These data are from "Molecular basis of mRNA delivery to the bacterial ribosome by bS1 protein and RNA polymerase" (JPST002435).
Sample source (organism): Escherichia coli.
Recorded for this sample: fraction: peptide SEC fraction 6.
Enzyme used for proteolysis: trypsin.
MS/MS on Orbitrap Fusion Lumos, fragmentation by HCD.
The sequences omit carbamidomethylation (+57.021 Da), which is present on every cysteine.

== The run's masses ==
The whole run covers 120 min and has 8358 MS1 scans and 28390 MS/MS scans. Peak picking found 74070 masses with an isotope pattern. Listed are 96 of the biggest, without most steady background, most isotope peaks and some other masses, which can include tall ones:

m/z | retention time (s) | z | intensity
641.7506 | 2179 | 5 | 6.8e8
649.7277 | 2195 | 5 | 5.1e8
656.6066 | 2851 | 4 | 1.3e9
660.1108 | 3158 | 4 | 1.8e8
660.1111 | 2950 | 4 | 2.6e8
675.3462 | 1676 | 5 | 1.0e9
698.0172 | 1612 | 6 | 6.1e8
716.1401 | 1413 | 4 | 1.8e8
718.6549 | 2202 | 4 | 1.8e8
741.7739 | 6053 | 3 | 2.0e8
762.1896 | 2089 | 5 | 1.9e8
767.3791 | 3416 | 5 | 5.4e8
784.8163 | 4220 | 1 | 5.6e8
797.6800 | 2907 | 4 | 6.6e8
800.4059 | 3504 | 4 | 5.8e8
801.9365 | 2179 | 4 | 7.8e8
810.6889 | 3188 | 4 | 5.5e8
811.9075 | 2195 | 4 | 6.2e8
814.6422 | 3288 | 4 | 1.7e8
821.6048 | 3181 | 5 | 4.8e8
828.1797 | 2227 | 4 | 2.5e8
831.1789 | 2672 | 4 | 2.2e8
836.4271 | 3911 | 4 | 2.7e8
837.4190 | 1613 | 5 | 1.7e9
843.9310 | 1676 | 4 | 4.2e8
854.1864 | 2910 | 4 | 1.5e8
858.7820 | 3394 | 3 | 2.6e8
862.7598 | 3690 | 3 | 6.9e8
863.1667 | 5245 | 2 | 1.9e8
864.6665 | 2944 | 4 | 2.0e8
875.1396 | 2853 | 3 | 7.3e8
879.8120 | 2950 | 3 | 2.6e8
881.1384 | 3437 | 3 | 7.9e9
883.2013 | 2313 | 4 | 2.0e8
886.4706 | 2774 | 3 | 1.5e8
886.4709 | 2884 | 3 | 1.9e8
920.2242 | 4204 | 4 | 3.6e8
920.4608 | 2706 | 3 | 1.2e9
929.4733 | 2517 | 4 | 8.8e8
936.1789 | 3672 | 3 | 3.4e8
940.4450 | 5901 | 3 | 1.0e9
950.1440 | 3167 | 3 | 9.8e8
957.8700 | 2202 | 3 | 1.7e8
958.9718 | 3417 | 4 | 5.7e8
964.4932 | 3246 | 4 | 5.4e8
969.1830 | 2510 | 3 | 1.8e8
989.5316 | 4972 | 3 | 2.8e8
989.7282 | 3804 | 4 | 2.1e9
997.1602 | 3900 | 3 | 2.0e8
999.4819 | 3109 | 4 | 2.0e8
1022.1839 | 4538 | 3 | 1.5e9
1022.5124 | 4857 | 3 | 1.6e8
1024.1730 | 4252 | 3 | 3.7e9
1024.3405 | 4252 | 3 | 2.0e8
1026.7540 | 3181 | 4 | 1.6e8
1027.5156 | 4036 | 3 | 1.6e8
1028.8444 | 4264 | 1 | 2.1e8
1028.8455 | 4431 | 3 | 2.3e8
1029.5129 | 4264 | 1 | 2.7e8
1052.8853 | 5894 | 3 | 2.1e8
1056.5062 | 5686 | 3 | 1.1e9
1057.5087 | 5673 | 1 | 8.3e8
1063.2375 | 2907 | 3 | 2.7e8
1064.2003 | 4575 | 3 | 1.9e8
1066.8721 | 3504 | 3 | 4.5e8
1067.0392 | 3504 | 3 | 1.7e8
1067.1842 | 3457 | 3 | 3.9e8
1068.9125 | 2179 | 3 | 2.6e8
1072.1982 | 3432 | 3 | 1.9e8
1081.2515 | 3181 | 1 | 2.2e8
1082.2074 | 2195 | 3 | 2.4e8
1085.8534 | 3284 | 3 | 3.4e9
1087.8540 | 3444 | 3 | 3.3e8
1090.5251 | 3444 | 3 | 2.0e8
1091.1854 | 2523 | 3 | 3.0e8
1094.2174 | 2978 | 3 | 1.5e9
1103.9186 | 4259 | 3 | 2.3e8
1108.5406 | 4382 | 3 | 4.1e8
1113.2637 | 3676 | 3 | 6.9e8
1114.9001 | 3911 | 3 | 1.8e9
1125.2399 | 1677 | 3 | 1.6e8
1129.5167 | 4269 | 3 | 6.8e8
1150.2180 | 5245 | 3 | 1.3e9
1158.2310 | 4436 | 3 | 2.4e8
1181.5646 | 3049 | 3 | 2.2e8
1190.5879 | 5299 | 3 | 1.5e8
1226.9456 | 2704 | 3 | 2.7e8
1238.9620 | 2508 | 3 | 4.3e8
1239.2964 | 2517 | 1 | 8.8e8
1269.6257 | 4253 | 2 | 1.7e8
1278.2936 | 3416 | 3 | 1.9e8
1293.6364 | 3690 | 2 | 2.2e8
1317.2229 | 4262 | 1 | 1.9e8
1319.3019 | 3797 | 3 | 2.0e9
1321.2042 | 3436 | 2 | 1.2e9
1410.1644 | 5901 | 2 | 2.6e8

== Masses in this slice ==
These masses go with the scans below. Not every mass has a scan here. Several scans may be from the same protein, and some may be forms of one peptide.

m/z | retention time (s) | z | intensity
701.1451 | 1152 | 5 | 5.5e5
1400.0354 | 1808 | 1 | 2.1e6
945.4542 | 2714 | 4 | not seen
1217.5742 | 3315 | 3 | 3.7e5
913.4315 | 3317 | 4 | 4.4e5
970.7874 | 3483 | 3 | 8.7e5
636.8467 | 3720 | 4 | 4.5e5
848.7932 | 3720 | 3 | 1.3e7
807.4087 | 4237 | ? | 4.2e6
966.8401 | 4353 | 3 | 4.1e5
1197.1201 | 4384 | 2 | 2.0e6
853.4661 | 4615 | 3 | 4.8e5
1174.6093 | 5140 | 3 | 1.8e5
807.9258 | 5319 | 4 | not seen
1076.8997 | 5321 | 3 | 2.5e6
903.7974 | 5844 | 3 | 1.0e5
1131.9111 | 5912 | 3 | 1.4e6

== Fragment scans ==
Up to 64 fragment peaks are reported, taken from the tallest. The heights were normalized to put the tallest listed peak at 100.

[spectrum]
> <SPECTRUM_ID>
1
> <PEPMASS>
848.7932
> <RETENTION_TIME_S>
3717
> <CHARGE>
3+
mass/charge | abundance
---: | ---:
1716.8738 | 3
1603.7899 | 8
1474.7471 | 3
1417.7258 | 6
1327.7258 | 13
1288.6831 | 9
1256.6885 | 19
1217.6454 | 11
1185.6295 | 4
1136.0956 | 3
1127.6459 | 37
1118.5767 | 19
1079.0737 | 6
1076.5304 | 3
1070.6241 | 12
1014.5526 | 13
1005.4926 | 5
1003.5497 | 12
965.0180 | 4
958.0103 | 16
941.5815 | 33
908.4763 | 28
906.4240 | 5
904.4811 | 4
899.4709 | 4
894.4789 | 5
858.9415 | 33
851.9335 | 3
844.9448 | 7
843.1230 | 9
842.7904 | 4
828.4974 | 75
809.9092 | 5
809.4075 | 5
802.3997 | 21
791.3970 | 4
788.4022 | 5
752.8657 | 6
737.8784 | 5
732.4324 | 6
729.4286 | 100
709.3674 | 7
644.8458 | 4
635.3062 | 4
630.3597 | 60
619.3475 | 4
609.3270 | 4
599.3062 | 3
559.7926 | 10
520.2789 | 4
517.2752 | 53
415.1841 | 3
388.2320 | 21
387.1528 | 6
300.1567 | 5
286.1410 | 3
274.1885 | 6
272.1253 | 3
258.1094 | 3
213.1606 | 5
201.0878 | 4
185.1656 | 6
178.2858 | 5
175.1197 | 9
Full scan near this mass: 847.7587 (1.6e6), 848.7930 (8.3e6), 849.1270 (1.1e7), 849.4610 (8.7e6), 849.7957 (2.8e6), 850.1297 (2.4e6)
Likeliest peptide: LVKDYLDGVDVAEGELVVLENVR (99%)
What each peak is: 175.12 y1, 274.19 y2, 388.23 y3, 517.28 y4, 630.36 y5, 729.43 y6, 828.50 y7, 941.58 y8, 1070.62 y9, 1127.65 y10, 1256.69 y11, 1327.73 y12, 213.16 b2, 619.35 b5, 732.43 b6, 904.48 b8, 1003.55 b9, 1118.58 b10, 559.79 b10++, 1217.65 b11, 609.33 b11++, 1288.68 b12, 644.85 b12++, 1417.73 b13, 709.37 b13++, 1474.75 b14, 737.88 b14++, 1603.79 b15, 802.40 b15++, 1716.87 b16, 858.94 b16++, 908.48 b17++, 958.01 b18++, 1014.55 b19++, 1079.07 b20++, 1136.10 b21++, 1185.63 b22++, 899.47 b17-H2O++, 185.17 a2, 842.79 p-H2O+++, 843.12 p-NH3+++, 201.09 internal-AE, 258.11 internal-AEG, 272.13 internal-DGV, 286.14 internal-LDG, 300.16 internal-VAE, 387.15 internal-DGVD, 415.18 internal-DVAE, 520.28 internal-KDYL

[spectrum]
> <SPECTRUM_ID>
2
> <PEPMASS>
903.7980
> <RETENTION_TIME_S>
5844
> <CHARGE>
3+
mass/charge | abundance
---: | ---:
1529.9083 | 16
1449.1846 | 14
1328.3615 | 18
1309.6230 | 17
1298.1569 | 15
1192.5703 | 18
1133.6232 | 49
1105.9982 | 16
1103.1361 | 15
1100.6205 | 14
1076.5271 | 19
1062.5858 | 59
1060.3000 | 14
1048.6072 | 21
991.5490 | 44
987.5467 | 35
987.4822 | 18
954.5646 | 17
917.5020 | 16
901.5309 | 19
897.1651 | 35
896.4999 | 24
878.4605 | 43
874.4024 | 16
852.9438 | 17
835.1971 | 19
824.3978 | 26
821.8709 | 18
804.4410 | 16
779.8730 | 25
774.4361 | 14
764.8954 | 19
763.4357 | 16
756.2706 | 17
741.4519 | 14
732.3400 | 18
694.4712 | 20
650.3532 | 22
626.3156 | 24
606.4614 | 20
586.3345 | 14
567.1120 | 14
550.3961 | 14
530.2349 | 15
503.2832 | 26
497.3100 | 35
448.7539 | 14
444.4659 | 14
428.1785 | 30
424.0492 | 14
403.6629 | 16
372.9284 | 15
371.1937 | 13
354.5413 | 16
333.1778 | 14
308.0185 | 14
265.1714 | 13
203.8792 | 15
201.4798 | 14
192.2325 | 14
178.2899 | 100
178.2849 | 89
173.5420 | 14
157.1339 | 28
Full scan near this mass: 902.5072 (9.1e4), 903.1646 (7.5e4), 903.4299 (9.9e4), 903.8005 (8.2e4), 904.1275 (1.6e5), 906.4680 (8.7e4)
Likeliest peptide: AIADSEAFSIAGGGDTLAAIDLFGIADK (90%)
What each peak is: 333.18 y3, 503.28 y5, 650.35 y6, 763.44 y7, 878.46 y8, 991.55 y9, 1062.59 y10, 1133.62 y11, 852.94 y18++, 371.19 b4, 1076.53 b11, 874.40 b9-H2O, 987.48 b10-H2O, 157.13 a2

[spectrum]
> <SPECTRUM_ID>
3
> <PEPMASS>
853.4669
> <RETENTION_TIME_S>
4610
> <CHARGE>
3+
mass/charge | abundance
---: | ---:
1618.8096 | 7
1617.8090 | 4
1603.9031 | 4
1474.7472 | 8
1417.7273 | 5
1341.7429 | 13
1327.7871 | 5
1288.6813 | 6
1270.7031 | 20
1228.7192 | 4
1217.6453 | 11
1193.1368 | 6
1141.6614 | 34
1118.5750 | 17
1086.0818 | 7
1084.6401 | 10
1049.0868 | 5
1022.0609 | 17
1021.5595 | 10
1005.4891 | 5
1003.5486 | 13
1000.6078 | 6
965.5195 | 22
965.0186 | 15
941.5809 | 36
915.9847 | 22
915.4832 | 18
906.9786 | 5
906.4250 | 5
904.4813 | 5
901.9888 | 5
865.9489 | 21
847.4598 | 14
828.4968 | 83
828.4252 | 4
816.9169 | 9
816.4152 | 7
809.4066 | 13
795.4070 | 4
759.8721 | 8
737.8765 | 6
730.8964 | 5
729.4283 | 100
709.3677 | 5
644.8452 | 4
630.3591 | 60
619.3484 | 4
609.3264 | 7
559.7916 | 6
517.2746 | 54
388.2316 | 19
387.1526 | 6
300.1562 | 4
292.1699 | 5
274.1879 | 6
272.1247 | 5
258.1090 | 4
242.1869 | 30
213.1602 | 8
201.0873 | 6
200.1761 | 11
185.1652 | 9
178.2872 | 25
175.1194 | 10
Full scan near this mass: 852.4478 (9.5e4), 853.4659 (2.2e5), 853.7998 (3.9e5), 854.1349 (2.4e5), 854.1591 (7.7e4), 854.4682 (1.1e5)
Relative to scan 1, the neutral mass is about 14.02 Da heavier. The peaks in common include scan 1's y1, y2, y3, y4, y5, y6, y7 and y8. Moved by the same mass, divided by the ion's charge: that scan's b15 to 1617.81, b15++ to 809.41, b16++ to 865.95, b17++ to 915.48, b18++ to 965.02.
Likeliest peptide: LVKDYLDGVDVAEGE(me)LVVLENVR (90%)
What each peak is: 175.12 y1, 274.19 y2, 388.23 y3, 517.27 y4, 630.36 y5, 729.43 y6, 828.50 y7, 941.58 y8, 1084.64 y9, 1141.66 y10, 1270.70 y11, 1341.74 y12, 213.16 b2, 619.35 b5, 847.46 b7, 904.48 b8, 1003.55 b9, 1118.58 b10, 559.79 b10++, 1217.65 b11, 609.33 b11++, 1288.68 b12, 644.85 b12++, 1417.73 b13, 709.37 b13++, 1474.75 b14, 737.88 b14++, 1617.81 b15, 809.41 b15++, 865.95 b16++, 915.48 b17++, 965.02 b18++, 1021.56 b19++, 1086.08 b20++, 906.98 b17-NH3++, 185.17 a2, 201.09 internal-AE, 258.11 internal-AEG, 272.12 internal-DGV, 300.16 internal-VAE, 387.15 internal-DGVD, 915.98 b17++ isotope, 965.52 b18++ isotope, 1022.06 b19++ isotope, 1618.81 b15 isotope

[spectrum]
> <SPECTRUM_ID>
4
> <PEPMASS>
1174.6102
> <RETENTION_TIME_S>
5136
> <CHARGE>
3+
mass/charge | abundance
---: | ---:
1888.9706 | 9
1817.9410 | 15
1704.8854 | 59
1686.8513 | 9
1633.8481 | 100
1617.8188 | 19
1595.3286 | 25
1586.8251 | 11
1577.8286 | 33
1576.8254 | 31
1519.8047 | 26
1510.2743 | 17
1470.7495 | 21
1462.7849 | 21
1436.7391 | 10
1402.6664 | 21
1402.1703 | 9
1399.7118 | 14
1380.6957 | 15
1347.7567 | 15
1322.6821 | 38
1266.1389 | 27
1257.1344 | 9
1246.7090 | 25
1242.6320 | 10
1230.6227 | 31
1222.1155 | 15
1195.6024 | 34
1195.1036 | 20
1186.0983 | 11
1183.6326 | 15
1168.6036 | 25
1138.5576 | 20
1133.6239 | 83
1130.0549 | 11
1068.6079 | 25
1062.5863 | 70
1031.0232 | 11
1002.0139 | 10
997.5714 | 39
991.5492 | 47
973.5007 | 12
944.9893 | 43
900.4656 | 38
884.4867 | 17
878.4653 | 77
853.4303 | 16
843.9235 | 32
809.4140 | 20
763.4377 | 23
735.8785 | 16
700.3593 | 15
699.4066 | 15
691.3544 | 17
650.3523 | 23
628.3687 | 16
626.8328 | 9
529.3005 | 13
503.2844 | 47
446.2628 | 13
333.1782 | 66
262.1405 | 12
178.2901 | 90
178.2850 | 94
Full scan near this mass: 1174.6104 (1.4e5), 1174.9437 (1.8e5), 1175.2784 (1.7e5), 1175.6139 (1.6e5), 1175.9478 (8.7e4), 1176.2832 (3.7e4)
Relative to scan 2, this peptide measures about 812.44 Da heavier. Shared peaks include scan 2's y3, y5, y6, y7, y8, y9, y10 and y11. Shifted by that mass: that scan's b4 to 1183.63 (b12 here), b11 to 1888.97 (b19 here).
Likeliest peptide: KGTEIVANAIADSEAFSIAGGGDTLAAIDLFGIADK (99%)
What each peak is: 262.14 y2, 333.18 y3, 446.26 y4, 503.28 y5, 650.35 y6, 763.44 y7, 878.47 y8, 991.55 y9, 1062.59 y10, 1133.62 y11, 1246.71 y12, 1347.76 y13, 1462.78 y14, 1519.80 y15, 1576.83 y16, 1633.85 y17, 1704.89 y18, 529.30 b5, 628.37 b6, 699.41 b7, 884.49 b9, 997.57 b10, 1068.61 b11, 1183.63 b12, 1399.71 b14, 700.36 b14++, 1470.75 b15, 735.88 b15++, 1617.82 b16, 809.41 b16++, 1817.94 b18, 1888.97 b19, 944.99 b19++, 973.50 b20++, 1002.01 b21++, 1138.56 b24++, 1195.10 b25++, 1230.62 b26++, 1266.14 b27++, 1322.68 b28++, 1436.74 b30++, 1510.27 b31++, 1595.33 b33++, 626.83 b13-H2O++, 691.35 b14-H2O++, 1686.85 b17-H2O, 843.92 b17-H2O++, 900.47 b18-H2O++, 1130.05 b24-NH3++, 1186.10 b25-H2O++, 1222.12 b26-NH3++, 1257.13 b27-H2O++, 1586.83 b33-NH3++, 1168.60 p-H2O+++, 1195.60 b25++ isotope, 1577.83 y16 isotope

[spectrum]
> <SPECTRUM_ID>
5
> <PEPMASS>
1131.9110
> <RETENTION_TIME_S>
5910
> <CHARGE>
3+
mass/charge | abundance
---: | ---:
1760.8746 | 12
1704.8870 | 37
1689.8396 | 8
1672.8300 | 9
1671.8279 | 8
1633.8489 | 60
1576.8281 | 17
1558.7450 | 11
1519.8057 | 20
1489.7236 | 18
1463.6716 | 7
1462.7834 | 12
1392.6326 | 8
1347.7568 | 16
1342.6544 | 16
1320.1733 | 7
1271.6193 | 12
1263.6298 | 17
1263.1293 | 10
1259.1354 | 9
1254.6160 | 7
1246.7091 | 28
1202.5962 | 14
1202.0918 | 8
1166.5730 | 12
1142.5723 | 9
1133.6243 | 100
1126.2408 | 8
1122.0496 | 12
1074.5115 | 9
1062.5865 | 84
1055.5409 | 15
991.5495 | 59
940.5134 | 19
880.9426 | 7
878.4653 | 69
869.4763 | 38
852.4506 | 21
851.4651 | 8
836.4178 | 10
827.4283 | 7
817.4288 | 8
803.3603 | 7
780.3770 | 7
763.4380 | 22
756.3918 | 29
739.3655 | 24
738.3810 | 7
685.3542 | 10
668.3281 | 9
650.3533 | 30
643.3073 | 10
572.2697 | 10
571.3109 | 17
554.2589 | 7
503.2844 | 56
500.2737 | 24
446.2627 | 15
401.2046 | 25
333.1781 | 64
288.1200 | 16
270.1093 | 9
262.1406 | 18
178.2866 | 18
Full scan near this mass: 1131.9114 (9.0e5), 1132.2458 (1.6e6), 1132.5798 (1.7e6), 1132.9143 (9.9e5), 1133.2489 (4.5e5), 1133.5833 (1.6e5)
Relative to scan 4, the neutral mass is about 128.10 Da lighter. The peaks in common include that scan's y11, y12, y13, y14, y15, y16, y17 and y18. Shifted by that mass: scan 4's b5 to 401.20 (b4 here), b6 to 500.27 (b5 here), b7 to 571.31 (b6 here), b9 to 756.39 (b8 here), b10 to 869.48 (b9 here).
Likeliest peptide: GTEIVANAIADSEAFSIAGGGDTLAAIDLFGIADK (99%)
What each peak is: 262.14 y2, 333.18 y3, 446.26 y4, 503.28 y5, 650.35 y6, 763.44 y7, 878.47 y8, 991.55 y9, 1062.59 y10, 1133.62 y11, 1246.71 y12, 1347.76 y13, 1462.78 y14, 1519.81 y15, 1576.83 y16, 1633.85 y17, 817.43 y17++, 1704.89 y18, 1263.13 y26++, 288.12 b3, 401.20 b4, 500.27 b5, 571.31 b6, 685.35 b7, 756.39 b8, 869.48 b9, 940.51 b10, 1055.54 b11, 1142.57 b12, 1271.62 b13, 1342.65 b14, 1489.72 b15, 1689.84 b17, 1760.87 b18, 1254.62 y26-NH3++, 270.11 b3-H2O, 668.33 b7-NH3, 738.38 b8-H2O, 739.37 b8-NH3, 851.47 b9-H2O, 852.45 b9-NH3, 1558.75 b16-H2O, 1671.83 b17-H2O, 1126.24 p-NH3+++, 1263.63 y26++ isotope, 1672.83 b17-H2O isotope

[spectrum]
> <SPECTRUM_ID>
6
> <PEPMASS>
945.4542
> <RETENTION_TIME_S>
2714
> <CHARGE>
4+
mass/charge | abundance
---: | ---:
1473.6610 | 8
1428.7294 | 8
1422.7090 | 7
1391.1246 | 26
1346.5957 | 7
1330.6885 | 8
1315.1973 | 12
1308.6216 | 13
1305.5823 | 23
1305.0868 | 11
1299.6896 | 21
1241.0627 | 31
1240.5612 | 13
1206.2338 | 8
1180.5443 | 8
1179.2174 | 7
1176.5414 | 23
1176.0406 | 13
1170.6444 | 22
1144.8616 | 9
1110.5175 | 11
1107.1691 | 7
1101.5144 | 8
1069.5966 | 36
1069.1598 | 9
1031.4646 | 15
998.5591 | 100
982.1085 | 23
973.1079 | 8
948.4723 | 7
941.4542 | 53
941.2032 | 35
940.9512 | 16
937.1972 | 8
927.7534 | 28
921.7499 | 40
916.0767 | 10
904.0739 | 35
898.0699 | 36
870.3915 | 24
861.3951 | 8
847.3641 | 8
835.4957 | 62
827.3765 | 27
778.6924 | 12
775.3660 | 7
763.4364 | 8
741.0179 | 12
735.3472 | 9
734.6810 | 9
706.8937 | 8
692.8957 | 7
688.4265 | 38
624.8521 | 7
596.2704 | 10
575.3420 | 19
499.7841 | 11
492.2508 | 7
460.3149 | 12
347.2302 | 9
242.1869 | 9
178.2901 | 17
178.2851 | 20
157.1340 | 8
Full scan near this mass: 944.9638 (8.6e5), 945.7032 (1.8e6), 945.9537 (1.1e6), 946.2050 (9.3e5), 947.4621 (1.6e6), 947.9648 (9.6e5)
Likeliest peptide: KINTDCDKTDGFVITHGTDTMEETAYFLDLTVK (90%)
What each peak is: 347.23 y3, 460.31 y4, 575.34 y5, 688.43 y6, 835.50 y7, 998.56 y8, 499.78 y8++, 1069.60 y9, 1170.64 y10, 1299.69 y11, 1428.73 y12, 242.19 b2, 847.36 b7, 596.27 b10++, 1110.52 b20++, 1176.04 b21++, 1240.56 b22++, 827.38 b22+++, 1305.09 b23++, 870.39 b23+++, 904.07 b24+++, 1391.12 b25++, 927.75 b25+++, 982.11 b26+++, 1107.17 b29+++, 1144.86 b30+++, 1101.51 b20-H2O++, 1346.60 b24-H2O++, 940.95 p-H2O++++, 941.20 p-NH3++++, 941.45 p-NH3++++ isotope, 1176.54 b21++ isotope, 1241.06 b22++ isotope, 1305.58 b23++ isotope

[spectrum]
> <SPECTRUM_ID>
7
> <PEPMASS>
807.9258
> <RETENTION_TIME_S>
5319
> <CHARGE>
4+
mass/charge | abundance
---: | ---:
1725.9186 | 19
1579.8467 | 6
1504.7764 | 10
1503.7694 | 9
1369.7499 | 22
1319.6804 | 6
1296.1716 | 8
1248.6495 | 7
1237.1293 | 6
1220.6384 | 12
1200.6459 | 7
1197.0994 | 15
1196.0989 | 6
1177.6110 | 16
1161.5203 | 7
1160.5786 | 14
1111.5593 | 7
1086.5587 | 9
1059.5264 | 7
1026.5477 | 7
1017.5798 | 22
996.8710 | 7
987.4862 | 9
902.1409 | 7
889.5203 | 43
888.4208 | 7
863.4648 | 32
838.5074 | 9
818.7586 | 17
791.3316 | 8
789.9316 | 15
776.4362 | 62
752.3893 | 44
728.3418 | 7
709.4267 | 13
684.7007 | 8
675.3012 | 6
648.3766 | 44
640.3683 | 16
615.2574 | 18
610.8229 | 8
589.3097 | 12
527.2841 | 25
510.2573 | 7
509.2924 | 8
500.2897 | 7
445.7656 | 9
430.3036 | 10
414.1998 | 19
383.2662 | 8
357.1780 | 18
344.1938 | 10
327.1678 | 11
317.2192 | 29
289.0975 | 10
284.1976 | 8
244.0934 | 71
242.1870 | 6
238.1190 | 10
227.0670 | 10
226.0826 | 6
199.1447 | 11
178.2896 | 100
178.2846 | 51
Likeliest peptide: DQIGLIVVATTSATHAFPSAACQIQSMLGIK (99%)
What each peak is: 317.22 y3, 430.30 y4, 648.38 y6, 776.44 y7, 889.52 y8, 1017.58 y9, 509.29 y9++, 1177.61 y10, 589.31 y10++, 1248.65 y11, 1319.68 y12, 1503.77 y14, 752.39 y14++, 1059.53 y20++, 1160.58 y22++, 1196.10 y23++, 244.09 b2, 357.18 b3, 414.20 b4, 527.28 b5, 640.37 b6, 838.51 b8, 789.93 b16++, 1725.92 b17, 863.46 b17++, 1026.55 b21++, 242.19 y2-H2O, 500.29 y9-H2O++, 1237.13 y24-NH3++, 226.08 b2-H2O, 227.07 b2-NH3, 510.26 b5-NH3, 199.14 internal-VV, 284.20 internal-IGL, 289.10 internal-CQ, 327.17 internal-PSAA, 383.27 internal-GLIV, 615.26 internal-PSAACQ, 1504.78 y14 isotope

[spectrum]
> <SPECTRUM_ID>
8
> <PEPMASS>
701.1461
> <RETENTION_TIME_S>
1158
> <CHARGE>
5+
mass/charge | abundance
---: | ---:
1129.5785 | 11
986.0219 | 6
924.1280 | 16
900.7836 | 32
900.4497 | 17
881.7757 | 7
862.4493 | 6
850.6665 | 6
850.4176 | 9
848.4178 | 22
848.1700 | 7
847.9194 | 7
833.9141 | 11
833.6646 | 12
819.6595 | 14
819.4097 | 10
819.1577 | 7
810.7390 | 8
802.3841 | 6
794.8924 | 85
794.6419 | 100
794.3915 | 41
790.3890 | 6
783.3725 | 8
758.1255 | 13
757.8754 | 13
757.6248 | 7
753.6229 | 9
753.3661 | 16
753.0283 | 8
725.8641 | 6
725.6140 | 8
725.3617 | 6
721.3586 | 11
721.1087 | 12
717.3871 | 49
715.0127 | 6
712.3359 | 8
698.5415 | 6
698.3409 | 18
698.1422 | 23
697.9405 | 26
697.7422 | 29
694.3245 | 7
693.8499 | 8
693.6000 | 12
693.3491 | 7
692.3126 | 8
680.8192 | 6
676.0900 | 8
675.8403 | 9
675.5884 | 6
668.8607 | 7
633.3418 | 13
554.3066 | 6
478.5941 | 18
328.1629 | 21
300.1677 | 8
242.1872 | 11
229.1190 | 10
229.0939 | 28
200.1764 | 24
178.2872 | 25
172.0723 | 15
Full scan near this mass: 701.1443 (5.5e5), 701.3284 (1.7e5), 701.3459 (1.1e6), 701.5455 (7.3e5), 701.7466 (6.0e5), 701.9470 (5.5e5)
Likeliest peptide: NGGVFEQAGVNFSHVHGEAMPASATAHRPELAGR (90%)
What each peak is: 554.31 y10++, 633.34 y12++, 668.86 y13++, 717.39 y14++, 478.59 y14+++, 848.42 y24+++, 900.45 y26+++, 924.13 y27+++, 172.07 b2, 229.09 b3, 328.16 b4, 300.17 a4, 697.74 p-NH3^5, 697.94 p-NH3^5 isotope, 698.14 p-NH3^5 2nd isotope, 698.34 p-NH3^5 3rd isotope, 900.78 y26+++ isotope

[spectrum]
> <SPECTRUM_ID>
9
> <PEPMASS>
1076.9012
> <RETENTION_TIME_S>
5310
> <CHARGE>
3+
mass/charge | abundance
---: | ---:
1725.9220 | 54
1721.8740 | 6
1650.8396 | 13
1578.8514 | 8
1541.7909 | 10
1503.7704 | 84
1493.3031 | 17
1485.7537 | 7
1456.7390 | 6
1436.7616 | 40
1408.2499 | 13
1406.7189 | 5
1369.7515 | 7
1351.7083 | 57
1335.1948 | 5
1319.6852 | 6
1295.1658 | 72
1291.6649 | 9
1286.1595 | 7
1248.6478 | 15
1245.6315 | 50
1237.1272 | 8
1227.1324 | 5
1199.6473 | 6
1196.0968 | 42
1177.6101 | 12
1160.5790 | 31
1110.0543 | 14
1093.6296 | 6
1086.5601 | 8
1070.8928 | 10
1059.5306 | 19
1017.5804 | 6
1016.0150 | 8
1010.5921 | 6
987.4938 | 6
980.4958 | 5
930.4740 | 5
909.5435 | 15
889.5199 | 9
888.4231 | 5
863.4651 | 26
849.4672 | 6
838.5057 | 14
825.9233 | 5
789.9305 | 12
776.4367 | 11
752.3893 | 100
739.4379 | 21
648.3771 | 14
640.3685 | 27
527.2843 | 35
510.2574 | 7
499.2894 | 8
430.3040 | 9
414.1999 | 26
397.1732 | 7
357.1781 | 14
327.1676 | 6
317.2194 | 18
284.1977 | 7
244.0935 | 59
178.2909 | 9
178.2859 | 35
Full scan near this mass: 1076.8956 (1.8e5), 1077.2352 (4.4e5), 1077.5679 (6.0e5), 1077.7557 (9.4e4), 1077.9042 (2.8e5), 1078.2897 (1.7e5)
Same neutral mass as scan 7, in a different charge state and at about the same time. The peaks in common include that scan's y10, y11, y12, y14, y14++, y20++, y22++ and y23++.
Likeliest peptide: DQIGLIVVATTSATHAFPSAACQIQSMLGIK (99%)
What each peak is: 317.22 y3, 430.30 y4, 648.38 y6, 776.44 y7, 889.52 y8, 1017.58 y9, 1177.61 y10, 1248.65 y11, 1319.69 y12, 1406.72 y13, 1503.77 y14, 752.39 y14++, 1650.84 y15, 825.92 y15++, 1721.87 y16, 980.50 y18++, 1016.02 y19++, 1059.53 y20++, 1110.05 y21++, 1160.58 y22++, 1196.10 y23++, 1245.63 y24++, 1295.17 y25++, 1351.71 y26++, 1408.25 y27++, 1436.76 y28++, 1493.30 y29++, 244.09 b2, 357.18 b3, 414.20 b4, 527.28 b5, 640.37 b6, 739.44 b7, 838.51 b8, 909.54 b9, 1010.59 b10, 1578.85 b16, 789.93 b16++, 1725.92 b17, 863.47 b17++, 1227.13 b24++, 1456.74 b28++, 1541.79 b30++, 1485.75 y14-H2O, 1237.13 y24-NH3++, 1286.16 y25-H2O++, 397.17 b4-NH3, 510.26 b5-NH3, 1093.63 b11-H2O, 499.29 a5, 1070.89 p-H2O+++, 284.20 internal-IGL, 327.17 internal-PSAA

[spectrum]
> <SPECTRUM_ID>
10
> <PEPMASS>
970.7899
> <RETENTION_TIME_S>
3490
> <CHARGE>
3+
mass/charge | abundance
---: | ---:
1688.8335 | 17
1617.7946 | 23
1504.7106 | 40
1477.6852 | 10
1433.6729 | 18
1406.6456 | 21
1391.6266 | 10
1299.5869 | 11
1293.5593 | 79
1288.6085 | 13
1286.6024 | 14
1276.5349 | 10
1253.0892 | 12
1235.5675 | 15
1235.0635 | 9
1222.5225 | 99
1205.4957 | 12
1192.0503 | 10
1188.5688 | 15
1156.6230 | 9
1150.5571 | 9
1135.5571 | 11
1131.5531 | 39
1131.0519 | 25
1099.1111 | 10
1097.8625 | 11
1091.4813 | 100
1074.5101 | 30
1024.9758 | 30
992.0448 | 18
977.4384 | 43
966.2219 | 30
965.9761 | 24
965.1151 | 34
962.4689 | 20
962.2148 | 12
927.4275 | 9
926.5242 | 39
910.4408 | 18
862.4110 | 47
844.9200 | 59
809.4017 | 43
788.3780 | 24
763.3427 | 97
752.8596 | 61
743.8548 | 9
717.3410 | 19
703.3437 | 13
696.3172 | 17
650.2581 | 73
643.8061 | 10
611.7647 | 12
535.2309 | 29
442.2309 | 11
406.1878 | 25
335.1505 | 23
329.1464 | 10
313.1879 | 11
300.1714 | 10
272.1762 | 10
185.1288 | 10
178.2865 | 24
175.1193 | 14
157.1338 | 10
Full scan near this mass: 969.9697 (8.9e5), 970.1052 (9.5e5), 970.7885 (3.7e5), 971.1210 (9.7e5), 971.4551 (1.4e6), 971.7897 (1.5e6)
Likeliest peptide: IAQESGLTYHDAFALAMNDVLDEACR (99%)
What each peak is: 175.12 y1, 335.15 y2, 406.19 y3, 535.23 y4, 650.26 y5, 763.34 y6, 862.41 y7, 977.44 y8, 1091.48 y9, 1222.52 y10, 611.76 y10++, 1293.56 y11, 1406.65 y12, 1477.69 y13, 1235.06 y22++, 1299.59 y23++, 185.13 b2, 313.19 b3, 442.23 b4, 1286.60 b12, 643.81 b12++, 1433.67 b13, 717.34 b13++, 1504.71 b14, 752.86 b14++, 1617.79 b15, 809.40 b15++, 1688.83 b16, 844.92 b16++, 910.44 b17++, 1024.98 b19++, 1074.51 b20++, 1131.05 b21++, 1188.57 b22++, 1253.09 b23++, 1288.61 b24++, 1205.50 y10-NH3, 1276.53 y11-NH3, 743.85 b14-H2O++, 157.13 a2, 965.12 p-NH3+++, 329.15 internal-AQE, 1131.55 b21++ isotope, 1235.57 y22++ isotope

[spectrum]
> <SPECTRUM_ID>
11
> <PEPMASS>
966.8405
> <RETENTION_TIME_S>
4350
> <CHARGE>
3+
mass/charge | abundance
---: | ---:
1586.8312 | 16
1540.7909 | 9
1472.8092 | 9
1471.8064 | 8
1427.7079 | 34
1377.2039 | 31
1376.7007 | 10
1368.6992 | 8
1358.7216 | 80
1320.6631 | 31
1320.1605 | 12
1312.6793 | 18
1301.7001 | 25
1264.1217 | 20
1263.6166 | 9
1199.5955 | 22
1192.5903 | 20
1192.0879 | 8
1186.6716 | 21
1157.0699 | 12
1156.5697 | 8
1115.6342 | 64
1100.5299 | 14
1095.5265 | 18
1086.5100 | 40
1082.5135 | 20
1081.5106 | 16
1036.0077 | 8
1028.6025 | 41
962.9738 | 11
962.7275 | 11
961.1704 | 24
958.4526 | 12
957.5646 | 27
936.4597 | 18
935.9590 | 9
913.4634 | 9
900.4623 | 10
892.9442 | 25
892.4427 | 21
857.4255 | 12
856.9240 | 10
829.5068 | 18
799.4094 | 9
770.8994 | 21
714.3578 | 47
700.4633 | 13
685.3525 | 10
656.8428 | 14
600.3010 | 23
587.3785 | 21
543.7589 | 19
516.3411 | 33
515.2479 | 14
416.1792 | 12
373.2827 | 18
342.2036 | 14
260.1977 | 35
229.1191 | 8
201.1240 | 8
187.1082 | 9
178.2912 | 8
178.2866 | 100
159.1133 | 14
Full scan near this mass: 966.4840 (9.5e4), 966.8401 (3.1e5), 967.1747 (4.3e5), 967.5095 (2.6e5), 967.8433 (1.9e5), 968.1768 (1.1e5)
Likeliest peptide: SVNDVKADEQILDIGDASAQELAE(me)ILK (90%)
What each peak is: 260.20 y2, 373.28 y3, 516.34 y4, 587.38 y5, 700.46 y6, 829.51 y7, 957.56 y8, 1028.60 y9, 1115.63 y10, 1186.67 y11, 1301.70 y12, 1358.72 y13, 1471.81 y14, 1586.83 y15, 187.11 b2, 416.18 b4, 515.25 b5, 958.45 b9, 1086.51 b10, 543.76 b10++, 1199.60 b11, 600.30 b11++, 1312.68 b12, 656.84 b12++, 1427.71 b13, 714.36 b13++, 1540.79 b14, 770.90 b14++, 799.41 b15++, 856.92 b16++, 892.44 b17++, 935.96 b18++, 1156.57 b22++, 1192.09 b23++, 1263.62 b24++, 1320.16 b25++, 1376.70 b26++, 159.11 a2, 961.17 p-NH3+++, 201.12 internal-LD-CO, 229.12 internal-LD, 342.20 internal-ILD, 857.43 b16++ isotope, 892.94 b17++ isotope, 936.46 b18++ isotope, 1157.07 b22++ isotope, 1192.59 b23++ isotope, 1264.12 b24++ isotope, 1320.66 b25++ isotope, 1377.20 b26++ isotope, 1472.81 y14 isotope

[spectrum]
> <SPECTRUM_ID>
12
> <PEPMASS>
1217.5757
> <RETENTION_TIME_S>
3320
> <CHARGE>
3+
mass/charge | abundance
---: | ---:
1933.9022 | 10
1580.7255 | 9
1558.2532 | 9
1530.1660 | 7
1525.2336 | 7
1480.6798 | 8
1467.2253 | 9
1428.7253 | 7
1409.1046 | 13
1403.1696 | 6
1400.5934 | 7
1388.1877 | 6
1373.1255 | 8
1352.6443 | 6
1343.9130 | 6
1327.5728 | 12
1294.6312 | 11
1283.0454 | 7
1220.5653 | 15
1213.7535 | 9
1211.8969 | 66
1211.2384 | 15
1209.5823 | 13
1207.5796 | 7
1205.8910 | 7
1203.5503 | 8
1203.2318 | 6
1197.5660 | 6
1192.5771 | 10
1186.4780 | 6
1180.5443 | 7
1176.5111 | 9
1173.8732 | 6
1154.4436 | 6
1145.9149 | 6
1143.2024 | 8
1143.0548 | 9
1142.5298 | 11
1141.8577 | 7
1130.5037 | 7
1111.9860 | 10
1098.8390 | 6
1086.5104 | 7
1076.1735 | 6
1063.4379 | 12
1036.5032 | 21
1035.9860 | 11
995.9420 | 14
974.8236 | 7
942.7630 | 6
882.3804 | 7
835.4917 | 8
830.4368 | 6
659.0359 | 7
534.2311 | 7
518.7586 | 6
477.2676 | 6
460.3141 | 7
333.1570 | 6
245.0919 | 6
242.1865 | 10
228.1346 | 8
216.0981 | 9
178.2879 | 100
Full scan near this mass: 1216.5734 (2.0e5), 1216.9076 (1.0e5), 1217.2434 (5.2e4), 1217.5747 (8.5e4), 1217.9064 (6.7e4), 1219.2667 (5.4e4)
Relative to scan 6, the neutral mass is about 128.08 Da lighter. Recurring here: scan 6's y4, y7 and y12. Moved by the same mass, divided by the ion's charge: scan 6's b21++ to 1111.99 (b20++ here), b22++ to 1176.51 (b21++ here).
Likeliest peptide: INTDCDKTDGFVITHGTDTMEETAYFLDLTVK (90%)
What each peak is: 460.31 y4, 835.49 y7, 1428.73 y12, 1933.90 y17, 1035.99 y18++, 1086.51 y19++, 1143.05 y20++, 1192.58 y21++, 1294.63 y23++, 1141.86 y30+++, 228.13 b2, 1063.44 b9, 1580.73 b14, 995.94 b18++, 1111.99 b20++, 1176.51 b21++, 1283.05 b23-NH3++, 1530.17 b27-NH3++, 1211.90 p-NH3+++

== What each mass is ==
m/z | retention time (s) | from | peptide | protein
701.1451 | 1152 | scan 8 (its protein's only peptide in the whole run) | NGGVFEQAGVNFSHVHGEAMPASATAHRPELAGR | hemF (rests on one peptide)
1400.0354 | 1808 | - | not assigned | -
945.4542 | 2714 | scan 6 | KINTDCDKTDGFVITHGTDTMEETAYFLDLTVK | ansB
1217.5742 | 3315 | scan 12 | INTDCDKTDGFVITHGTDTMEETAYFLDLTVK | ansB
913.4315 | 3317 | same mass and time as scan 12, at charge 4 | INTDCDKTDGFVITHGTDTMEETAYFLDLTVK | ansB
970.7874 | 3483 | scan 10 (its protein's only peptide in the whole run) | IAQESGLTYHDAFALAMNDVLDEACR | pcnB (rests on one peptide)
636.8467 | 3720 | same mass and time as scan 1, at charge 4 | LVKDYLDGVDVAEGELVVLENVR | pgk
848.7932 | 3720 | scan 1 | LVKDYLDGVDVAEGELVVLENVR | pgk
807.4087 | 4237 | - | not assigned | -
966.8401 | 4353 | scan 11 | SVNDVKADEQILDIGDASAQELAE(me)ILK | pgk
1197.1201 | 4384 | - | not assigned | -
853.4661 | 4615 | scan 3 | LVKDYLDGVDVAEGE(me)LVVLENVR | pgk
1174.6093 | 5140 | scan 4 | KGTEIVANAIADSEAFSIAGGGDTLAAIDLFGIADK | pgk
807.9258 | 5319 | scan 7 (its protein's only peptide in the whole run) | DQIGLIVVATTSATHAFPSAACQIQSMLGIK | fabH (rests on one peptide)
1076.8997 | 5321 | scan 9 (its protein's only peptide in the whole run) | DQIGLIVVATTSATHAFPSAACQIQSMLGIK | fabH (rests on one peptide)
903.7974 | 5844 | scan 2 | AIADSEAFSIAGGGDTLAAIDLFGIADK | pgk
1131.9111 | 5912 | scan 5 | GTEIVANAIADSEAFSIAGGGDTLAAIDLFGIADK | pgk

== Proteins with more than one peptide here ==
- Scans 1, 2, 3, 4, 5 and 11: 5 peptides of Phosphoglycerate kinase (pgk, Q8XD03). These scans cover residues 91-113, 273-299 and 320-355 of its 387 residues.
- Scans 6 and 12: 2 peptides of L-asparaginase 2 (ansB, P00805). These scans cover residues 94-126 of its 348 residues.